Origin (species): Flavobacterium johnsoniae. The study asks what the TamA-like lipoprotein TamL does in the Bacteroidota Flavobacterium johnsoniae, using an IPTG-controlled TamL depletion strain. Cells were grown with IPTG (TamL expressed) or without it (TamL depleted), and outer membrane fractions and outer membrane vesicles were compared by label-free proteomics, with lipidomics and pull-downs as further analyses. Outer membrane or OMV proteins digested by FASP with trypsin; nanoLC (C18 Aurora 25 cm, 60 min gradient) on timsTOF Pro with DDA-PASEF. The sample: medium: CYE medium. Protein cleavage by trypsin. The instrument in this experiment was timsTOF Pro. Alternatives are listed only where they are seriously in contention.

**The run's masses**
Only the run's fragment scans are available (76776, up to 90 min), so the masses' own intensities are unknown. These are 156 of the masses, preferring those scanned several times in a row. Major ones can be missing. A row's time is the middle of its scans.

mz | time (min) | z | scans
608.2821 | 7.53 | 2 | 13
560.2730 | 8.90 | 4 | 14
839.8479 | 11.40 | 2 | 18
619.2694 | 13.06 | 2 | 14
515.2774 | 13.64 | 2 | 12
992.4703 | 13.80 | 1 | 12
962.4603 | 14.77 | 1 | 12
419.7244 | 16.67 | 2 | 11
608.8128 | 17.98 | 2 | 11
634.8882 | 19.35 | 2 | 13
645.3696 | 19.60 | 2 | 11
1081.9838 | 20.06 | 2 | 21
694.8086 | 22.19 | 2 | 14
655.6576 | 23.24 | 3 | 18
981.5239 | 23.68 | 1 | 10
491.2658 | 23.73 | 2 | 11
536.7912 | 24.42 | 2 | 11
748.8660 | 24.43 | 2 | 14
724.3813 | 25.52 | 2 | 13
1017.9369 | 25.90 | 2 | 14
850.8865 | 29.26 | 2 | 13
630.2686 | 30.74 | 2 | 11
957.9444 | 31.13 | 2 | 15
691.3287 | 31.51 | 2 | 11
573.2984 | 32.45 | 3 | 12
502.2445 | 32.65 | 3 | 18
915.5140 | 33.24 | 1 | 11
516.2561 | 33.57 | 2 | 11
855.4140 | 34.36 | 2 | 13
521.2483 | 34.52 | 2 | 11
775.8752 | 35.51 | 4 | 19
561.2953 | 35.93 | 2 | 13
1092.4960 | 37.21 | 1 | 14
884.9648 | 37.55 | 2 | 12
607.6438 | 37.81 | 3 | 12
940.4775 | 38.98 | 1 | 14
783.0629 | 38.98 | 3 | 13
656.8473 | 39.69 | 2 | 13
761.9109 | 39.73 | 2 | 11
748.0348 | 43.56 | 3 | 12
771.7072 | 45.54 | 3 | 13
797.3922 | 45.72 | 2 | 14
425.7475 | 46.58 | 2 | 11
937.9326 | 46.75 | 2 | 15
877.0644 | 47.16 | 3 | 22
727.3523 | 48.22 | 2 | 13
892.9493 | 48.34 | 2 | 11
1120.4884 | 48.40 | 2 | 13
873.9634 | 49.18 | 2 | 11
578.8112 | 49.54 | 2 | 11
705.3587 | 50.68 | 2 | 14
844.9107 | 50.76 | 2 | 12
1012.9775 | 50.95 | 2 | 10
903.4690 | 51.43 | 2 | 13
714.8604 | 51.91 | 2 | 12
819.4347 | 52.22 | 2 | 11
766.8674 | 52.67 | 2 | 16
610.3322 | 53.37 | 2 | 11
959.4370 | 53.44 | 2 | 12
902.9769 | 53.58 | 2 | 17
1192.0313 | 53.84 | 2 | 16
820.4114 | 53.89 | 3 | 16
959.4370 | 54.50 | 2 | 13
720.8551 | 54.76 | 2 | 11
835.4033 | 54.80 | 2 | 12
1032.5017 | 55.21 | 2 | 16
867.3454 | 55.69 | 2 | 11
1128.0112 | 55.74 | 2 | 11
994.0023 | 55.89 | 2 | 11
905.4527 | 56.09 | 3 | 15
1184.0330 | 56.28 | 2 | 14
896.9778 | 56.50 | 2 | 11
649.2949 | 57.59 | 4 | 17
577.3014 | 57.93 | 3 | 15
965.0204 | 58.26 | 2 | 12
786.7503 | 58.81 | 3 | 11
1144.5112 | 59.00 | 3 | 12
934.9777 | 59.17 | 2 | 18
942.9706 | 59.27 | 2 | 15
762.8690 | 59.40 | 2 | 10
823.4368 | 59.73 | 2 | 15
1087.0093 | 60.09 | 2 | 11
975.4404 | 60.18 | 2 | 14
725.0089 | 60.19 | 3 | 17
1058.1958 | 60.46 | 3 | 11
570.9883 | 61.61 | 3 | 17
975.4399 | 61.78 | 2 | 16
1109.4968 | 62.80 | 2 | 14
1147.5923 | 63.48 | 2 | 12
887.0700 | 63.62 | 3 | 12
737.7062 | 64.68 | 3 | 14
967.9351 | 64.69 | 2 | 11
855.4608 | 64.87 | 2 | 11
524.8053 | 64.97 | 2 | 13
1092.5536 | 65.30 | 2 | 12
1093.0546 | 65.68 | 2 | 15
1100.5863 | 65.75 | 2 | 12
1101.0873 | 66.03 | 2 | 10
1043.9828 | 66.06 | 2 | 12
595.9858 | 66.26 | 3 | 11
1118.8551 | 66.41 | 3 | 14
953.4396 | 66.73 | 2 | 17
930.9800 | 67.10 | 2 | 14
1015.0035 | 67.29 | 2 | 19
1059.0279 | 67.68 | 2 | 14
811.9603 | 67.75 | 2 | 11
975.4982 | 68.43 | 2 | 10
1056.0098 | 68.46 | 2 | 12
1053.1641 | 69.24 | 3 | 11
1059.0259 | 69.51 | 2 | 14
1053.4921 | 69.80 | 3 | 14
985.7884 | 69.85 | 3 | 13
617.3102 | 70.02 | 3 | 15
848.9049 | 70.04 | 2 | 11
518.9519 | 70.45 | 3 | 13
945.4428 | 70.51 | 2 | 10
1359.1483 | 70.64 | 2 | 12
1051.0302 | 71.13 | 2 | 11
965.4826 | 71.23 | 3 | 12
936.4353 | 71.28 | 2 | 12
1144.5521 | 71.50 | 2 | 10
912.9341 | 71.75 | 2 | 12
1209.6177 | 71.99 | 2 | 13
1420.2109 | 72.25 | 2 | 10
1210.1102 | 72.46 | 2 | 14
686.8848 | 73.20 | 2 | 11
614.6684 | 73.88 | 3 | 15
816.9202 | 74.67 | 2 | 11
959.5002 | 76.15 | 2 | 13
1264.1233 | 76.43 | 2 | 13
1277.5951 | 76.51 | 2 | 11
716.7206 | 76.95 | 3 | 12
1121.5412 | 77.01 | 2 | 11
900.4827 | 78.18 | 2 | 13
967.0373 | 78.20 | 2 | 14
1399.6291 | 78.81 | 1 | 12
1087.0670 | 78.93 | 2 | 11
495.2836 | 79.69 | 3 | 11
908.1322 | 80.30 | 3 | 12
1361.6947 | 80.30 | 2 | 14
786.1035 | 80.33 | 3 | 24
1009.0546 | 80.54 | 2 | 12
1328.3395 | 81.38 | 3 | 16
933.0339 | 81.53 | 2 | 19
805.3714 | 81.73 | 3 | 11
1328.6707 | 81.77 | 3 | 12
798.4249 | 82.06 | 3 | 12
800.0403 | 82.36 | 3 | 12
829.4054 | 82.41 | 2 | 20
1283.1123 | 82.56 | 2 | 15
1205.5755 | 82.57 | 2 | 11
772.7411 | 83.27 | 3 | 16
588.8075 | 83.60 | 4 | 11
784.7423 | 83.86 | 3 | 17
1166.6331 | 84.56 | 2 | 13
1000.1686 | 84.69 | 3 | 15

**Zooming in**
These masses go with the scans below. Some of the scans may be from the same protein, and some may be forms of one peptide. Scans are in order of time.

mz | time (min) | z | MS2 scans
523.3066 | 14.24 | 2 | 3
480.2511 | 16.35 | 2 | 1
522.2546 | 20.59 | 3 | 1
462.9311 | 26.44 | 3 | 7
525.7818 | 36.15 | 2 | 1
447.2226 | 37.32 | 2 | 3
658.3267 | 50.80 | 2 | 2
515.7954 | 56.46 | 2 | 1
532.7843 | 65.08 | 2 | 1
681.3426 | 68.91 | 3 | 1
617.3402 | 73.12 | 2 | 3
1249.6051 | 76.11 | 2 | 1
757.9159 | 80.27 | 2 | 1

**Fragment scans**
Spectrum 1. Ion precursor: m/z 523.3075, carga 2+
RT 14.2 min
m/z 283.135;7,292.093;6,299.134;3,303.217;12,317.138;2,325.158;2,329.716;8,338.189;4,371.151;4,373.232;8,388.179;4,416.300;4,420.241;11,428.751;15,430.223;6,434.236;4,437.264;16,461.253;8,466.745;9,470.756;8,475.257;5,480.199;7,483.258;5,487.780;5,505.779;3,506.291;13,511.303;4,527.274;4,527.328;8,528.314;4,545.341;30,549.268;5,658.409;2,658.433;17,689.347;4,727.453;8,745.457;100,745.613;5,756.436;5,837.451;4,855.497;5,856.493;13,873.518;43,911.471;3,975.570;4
Peptide matches: {"ATQSLEIKR": "99%"}
From: Carbamoyl-phosphate synthase large subunit (SAMN05444388_10380, A0A1M7DXS4)
Assigned peaks: y2 at 303.22; y3 at 416.30; y4 at 545.34; y5 at 658.43; y5²⁺ at 329.72; y6 at 745.46; y6²⁺ at 373.23; y7 at 873.52; y7²⁺ at 437.26; y8²⁺ at 487.78; b4 at 388.18; y4-H2O at 527.33; y4-NH3 at 528.31; y6-H2O at 727.45; y7-H2O at 855.50; y7-NH3 at 856.49; y7-NH3²⁺ at 428.75; b3-H2O at 283.14; b4-NH3 at 371.15; b5-H2O at 483.26

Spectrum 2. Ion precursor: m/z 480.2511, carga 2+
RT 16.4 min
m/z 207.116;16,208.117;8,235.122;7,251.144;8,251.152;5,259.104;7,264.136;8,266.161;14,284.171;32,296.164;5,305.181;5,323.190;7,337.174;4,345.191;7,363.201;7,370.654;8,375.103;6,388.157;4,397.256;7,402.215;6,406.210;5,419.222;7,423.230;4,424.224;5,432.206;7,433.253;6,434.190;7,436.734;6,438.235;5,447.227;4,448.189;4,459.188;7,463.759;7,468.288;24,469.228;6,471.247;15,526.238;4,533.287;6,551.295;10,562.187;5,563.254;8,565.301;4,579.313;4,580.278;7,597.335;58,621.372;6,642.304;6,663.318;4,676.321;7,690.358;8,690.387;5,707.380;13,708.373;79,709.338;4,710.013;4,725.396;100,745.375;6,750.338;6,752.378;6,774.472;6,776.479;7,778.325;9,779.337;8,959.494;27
Peptide matches: {"SFQEALHK": "99%"}
From: Carbamoyl-phosphate synthase large subunit (SAMN05444388_10380, A0A1M7DXS4)
Assigned peaks: y2 at 284.17; y3 at 397.26; y4 at 468.29; y5 at 597.34; y6 at 725.40; y6²⁺ at 363.20; y7²⁺ at 436.73; b5 at 563.25; b6 at 676.32; y2-H2O at 266.16; y6-H2O at 707.38; y6-NH3 at 708.37; a2 at 207.12; p-H2O²⁺ at 471.25; p at 959.49; internal LH at 251.15

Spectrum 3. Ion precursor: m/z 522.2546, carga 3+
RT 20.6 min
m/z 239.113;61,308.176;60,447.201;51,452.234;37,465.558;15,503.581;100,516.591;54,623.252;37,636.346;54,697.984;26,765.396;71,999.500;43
Peptide matches: {"GLHEEPHEIANYR": "90%"}
From: Methionine aminopeptidase (map, A0A1M7DSH5)
Assigned peaks: y5 at 636.35; y6 at 765.40; y8 at 999.50; b3 at 308.18

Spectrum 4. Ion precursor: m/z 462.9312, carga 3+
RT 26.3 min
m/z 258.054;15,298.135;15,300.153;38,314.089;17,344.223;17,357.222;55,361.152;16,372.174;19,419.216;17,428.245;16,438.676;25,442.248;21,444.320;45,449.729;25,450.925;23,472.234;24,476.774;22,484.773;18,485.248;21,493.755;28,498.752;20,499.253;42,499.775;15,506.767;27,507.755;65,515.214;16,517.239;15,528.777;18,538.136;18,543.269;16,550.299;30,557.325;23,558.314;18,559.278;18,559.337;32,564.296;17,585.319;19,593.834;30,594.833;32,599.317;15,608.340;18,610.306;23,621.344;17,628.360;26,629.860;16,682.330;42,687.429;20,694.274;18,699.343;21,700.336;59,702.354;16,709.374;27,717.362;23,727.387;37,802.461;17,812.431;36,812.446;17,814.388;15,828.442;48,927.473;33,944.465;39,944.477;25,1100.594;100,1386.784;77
Peptide matches: {"TVRPMDKDAILK": "99%"}
From: Pyruvate dehydrogenase E1 component beta subunit (SAMN05444388_101466, A0A1B2TXN7)
Assigned peaks: y4 at 444.32; y5 at 559.34; y6 at 687.43; y6²⁺ at 344.22; y7 at 802.46; y10²⁺ at 593.83; b3 at 357.22; b5 at 585.32; b6 at 700.34; b7 at 828.44; b8²⁺ at 472.23; b9²⁺ at 507.76; b10²⁺ at 564.30; b6-H2O at 682.33; b9-H2O²⁺ at 498.75; a5 at 557.33; internal DAI at 300.15

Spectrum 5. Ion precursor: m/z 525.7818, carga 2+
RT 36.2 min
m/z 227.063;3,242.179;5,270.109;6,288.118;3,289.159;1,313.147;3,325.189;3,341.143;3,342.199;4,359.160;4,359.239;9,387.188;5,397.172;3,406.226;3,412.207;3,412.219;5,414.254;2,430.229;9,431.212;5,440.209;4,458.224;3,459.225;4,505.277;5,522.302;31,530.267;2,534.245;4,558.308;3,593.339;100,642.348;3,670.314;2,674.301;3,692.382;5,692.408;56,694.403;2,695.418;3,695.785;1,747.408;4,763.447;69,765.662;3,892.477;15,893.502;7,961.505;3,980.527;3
Peptide matches: {"ASEAVAYALR": "99%"}
From: Methionine aminopeptidase (map, A0A1M7DSH5)
Assigned peaks: y3 at 359.24; y4 at 522.30; y5 at 593.34; y6 at 692.41; y7 at 763.45; y8 at 892.48; b3 at 288.12; b4 at 359.16; b5 at 458.22; y4-NH3 at 505.28; y9-H2O at 961.51; b3-H2O at 270.11; b4-H2O at 341.14; b5-H2O at 440.21; a5 at 430.23; internal SEAV at 387.19

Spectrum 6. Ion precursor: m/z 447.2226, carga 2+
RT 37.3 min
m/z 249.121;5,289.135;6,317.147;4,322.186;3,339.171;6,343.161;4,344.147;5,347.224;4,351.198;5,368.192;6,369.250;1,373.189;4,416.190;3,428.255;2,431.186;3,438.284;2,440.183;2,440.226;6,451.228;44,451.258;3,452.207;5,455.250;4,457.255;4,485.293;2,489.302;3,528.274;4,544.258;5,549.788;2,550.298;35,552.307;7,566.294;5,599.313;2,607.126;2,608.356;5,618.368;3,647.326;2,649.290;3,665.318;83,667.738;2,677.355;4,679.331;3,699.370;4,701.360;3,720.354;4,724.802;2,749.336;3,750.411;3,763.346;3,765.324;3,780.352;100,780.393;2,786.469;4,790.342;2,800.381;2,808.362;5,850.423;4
Peptide matches: {"LDDVFER": "98%"}
From: Regulator of protease activity HflC, stomatin/prohibitin superfamily (SAMN05444388_108186, A0A1M5RKL2)
Assigned peaks: y3 at 451.23; y4 at 550.30; y5 at 665.32; y6 at 780.35; b3 at 344.15; y5-H2O at 647.33

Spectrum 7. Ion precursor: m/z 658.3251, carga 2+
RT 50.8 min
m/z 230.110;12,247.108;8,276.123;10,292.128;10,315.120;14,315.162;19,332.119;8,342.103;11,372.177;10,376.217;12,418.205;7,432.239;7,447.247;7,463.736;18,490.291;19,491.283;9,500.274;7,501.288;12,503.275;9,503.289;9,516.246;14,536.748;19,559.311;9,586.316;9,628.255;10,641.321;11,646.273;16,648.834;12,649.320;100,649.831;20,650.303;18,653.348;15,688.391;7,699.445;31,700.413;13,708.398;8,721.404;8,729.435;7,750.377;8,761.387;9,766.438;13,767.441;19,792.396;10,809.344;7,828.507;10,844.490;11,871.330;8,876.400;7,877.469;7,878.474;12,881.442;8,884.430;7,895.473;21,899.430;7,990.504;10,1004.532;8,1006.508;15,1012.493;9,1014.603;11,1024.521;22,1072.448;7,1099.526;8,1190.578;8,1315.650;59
Peptide matches: {"QYEELYTLEK": "99%"}
From: Carbamoyl-phosphate synthase large subunit (SAMN05444388_10380, A0A1M7DXS4)
Assigned peaks: y4 at 490.29; y5 at 653.35; y6 at 766.44; y7 at 895.47; y8 at 1024.52; b2 at 292.13; y7-H2O at 877.47; y8-H2O at 1006.51; b5-NH3 at 646.27; b6-NH3 at 809.34; p-H2O²⁺ at 649.32; internal EEL at 372.18; internal LYTL at 491.28

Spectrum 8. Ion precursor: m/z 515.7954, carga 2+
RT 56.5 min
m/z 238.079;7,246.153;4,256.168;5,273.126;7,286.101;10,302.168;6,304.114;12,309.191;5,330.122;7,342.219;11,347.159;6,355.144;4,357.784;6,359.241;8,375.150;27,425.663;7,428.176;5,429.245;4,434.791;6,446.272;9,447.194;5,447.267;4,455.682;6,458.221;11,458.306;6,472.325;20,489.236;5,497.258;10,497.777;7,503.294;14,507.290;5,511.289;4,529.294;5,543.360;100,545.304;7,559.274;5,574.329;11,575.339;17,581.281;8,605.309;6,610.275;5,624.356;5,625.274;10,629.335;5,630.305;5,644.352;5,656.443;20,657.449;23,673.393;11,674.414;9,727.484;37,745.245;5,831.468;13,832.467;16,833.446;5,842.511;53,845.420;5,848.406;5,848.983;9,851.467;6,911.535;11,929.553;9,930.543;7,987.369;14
Peptide matches: {"TSDAIALALR": "99%"}
From: BFN domain-containing protein (SAMN05444388_101469, A0A1M5GLW6)
Assigned peaks: y3 at 359.24; y4 at 472.33; y5 at 543.36; y6 at 656.44; y7 at 727.48; y8 at 842.51; b3 at 304.11; b4 at 375.15; b6 at 559.27; y9-H2O at 911.54; b3-H2O at 286.10; a4 at 347.16; p-NH3²⁺ at 507.29; internal AIA at 256.17

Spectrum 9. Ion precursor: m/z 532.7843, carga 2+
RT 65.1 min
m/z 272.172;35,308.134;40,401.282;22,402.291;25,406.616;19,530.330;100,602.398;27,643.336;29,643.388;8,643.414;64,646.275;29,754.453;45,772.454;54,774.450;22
Peptide matches: {"EYELELLR": "99%"}
From: Carbamoyl-phosphate synthase large subunit (SAMN05444388_10380, A0A1M7DXS4)
Assigned peaks: y3 at 401.28; y4 at 530.33; y5 at 643.41; y6 at 772.45; y6-H2O at 754.45; b5-H2O at 646.28

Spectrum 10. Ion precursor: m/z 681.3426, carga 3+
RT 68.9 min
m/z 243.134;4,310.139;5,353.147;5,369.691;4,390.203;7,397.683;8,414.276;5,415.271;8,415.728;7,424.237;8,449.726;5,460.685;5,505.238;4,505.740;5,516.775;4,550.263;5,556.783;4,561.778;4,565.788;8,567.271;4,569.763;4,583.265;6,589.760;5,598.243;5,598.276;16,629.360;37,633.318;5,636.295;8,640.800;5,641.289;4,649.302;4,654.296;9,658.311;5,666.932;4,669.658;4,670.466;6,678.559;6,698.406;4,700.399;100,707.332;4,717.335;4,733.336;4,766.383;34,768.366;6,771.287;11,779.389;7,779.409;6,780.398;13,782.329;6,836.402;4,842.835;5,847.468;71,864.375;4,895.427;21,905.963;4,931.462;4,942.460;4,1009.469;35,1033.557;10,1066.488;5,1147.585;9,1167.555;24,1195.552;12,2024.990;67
Peptide matches: {"GATHSQALENWFANTPGLK": "90%"}
From: Pyruvate dehydrogenase E1 component beta subunit (SAMN05444388_101466, A0A1B2TXN7)
Assigned peaks: y6 at 629.36; y7 at 700.40; y8 at 847.47; y8²⁺ at 424.24; y10 at 1147.59; b8 at 766.38; b9 at 895.43; b10 at 1009.47; b10²⁺ at 505.24; b11 at 1195.55; b11²⁺ at 598.28; b13²⁺ at 707.33; y8-NH3²⁺ at 415.73; y10-NH3²⁺ at 565.79; b11-NH3²⁺ at 589.76; a11 at 1167.56; internal LE at 243.13; b10²⁺ 13C at 505.74

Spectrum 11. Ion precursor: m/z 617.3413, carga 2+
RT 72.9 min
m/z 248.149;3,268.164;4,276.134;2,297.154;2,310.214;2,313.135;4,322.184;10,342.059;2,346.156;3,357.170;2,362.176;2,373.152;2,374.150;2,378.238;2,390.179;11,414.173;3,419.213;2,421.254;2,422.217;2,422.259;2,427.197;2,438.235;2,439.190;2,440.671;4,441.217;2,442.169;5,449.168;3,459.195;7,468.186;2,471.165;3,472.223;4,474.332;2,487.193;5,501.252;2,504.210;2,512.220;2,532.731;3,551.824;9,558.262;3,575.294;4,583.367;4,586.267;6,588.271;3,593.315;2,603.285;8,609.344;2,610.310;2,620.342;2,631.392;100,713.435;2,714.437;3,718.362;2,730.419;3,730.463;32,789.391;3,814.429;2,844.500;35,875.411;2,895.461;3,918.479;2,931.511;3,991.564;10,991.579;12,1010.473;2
Peptide matches: {"GGQFNVPIVFR": "99%"}
From: Pyruvate dehydrogenase E1 component beta subunit (SAMN05444388_101466, A0A1B2TXN7)
Assigned peaks: y2 at 322.18; y3 at 421.25; y5 at 631.39; y6 at 730.46; y7 at 844.50; y8 at 991.58; b4 at 390.18; b6 at 603.29; y6-NH3 at 713.44; b4-NH3 at 373.15; b5-NH3 at 487.19; b6-NH3 at 586.27; b9-NH3 at 895.46; a6 at 575.29; internal QF at 276.13; internal VPI at 310.21

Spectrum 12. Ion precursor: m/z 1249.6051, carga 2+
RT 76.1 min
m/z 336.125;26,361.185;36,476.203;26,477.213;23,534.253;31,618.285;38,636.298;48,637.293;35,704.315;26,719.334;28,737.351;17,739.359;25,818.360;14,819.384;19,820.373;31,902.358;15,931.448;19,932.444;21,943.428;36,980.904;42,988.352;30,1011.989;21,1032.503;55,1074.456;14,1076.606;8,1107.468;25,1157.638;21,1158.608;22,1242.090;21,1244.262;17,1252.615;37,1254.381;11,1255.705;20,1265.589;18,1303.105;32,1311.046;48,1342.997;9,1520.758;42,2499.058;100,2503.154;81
Peptide matches: {"GISYSQTQNGAYALILNEVDGER": "90%"}
From: BFN domain-containing protein (SAMN05444388_101469, A0A1M5GLW6)
Assigned peaks: y3 at 361.19; y4 at 476.20; y6 at 704.32; y7 at 818.36; y8 at 931.45; y10 at 1157.64; b6 at 636.30; b7 at 737.35; b6-H2O at 618.29; b7-H2O at 719.33; y8 13C at 932.44

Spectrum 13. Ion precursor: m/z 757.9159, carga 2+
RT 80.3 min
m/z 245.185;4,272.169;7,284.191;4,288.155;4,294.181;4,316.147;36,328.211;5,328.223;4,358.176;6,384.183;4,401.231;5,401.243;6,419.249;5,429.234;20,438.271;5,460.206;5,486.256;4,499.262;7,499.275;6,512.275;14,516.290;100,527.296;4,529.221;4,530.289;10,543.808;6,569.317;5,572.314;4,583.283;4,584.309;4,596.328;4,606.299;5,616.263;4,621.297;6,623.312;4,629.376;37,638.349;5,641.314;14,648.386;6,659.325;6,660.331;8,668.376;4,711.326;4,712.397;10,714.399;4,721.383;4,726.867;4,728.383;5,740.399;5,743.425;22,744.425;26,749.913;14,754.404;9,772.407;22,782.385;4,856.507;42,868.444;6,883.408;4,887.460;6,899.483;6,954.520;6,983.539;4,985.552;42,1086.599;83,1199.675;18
Peptide matches: {"SDLLTELNIPFPR": "99%"}
From: Carbamoyl-phosphate synthase large subunit (SAMN05444388_10380, A0A1M7DXS4)
Assigned peaks: y2 at 272.17; y4 at 516.29; y5 at 629.38; y6 at 743.43; y7 at 856.51; y8 at 985.55; y9 at 1086.60; y9²⁺ at 543.81; y10 at 1199.68; y12²⁺ at 714.40; b3 at 316.15; b4 at 429.23; b5 at 530.29; b6 at 659.33; b7 at 772.41; y3-H2O at 401.23; y4-NH3 at 499.26; b5-H2O at 512.28; b6-H2O at 641.31; b7-H2O at 754.40; b8-H2O at 868.44; a3 at 288.16; internal LLT at 328.22; internal LNIP at 438.27

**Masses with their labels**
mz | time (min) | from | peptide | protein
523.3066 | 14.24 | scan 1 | ATQSLEIKR | Carbamoyl-phosphate synthase large subunit (A0A1M7DXS4)
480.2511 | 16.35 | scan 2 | SFQEALHK | Carbamoyl-phosphate synthase large subunit (A0A1M7DXS4)
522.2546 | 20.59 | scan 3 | GLHEEPHEIANYR | map
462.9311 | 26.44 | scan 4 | TVRPMDKDAILK | Pyruvate dehydrogenase E1 component beta subunit (A0A1B2TXN7)
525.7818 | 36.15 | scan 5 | ASEAVAYALR | map
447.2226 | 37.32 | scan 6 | LDDVFER | Regulator of protease activity HflC, stomatin/prohibitin superfamily (A0A1M5RKL2)
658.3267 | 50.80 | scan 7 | QYEELYTLEK | Carbamoyl-phosphate synthase large subunit (A0A1M7DXS4)
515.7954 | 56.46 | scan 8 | TSDAIALALR | BFN domain-containing protein (A0A1M5GLW6)
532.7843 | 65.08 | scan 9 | EYELELLR | Carbamoyl-phosphate synthase large subunit (A0A1M7DXS4)
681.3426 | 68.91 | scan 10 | GATHSQALENWFANTPGLK | Pyruvate dehydrogenase E1 component beta subunit (A0A1B2TXN7)
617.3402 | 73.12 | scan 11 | GGQFNVPIVFR | Pyruvate dehydrogenase E1 component beta subunit (A0A1B2TXN7)
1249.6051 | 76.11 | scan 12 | GISYSQTQNGAYALILNEVDGER | BFN domain-containing protein (A0A1M5GLW6)
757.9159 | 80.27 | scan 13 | SDLLTELNIPFPR | Carbamoyl-phosphate synthase large subunit (A0A1M7DXS4)

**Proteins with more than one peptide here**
- Scans 1, 2, 7, 9 and 13: 5 peptides of Carbamoyl-phosphate synthase large subunit (SAMN05444388_10380, A0A1M7DXS4). These scans cover residues 216-223, 391-407, 464-473 and 688-700 of its 951 residues.
- Scans 3 and 5: 2 peptides of Methionine aminopeptidase (map, A0A1M7DSH5). These scans cover residues 15-24 and 173-185 of its 254 residues.
- Scans 4, 10 and 11: 3 peptides of Pyruvate dehydrogenase E1 component beta subunit (SAMN05444388_101466, A0A1B2TXN7). These scans cover residues 106-116, 126-144 and 237-248 of its 325 residues.
- Scans 8 and 12: 2 peptides of BFN domain-containing protein (SAMN05444388_101469, A0A1M5GLW6). These scans cover residues 17-39 and 115-124 of its 214 residues.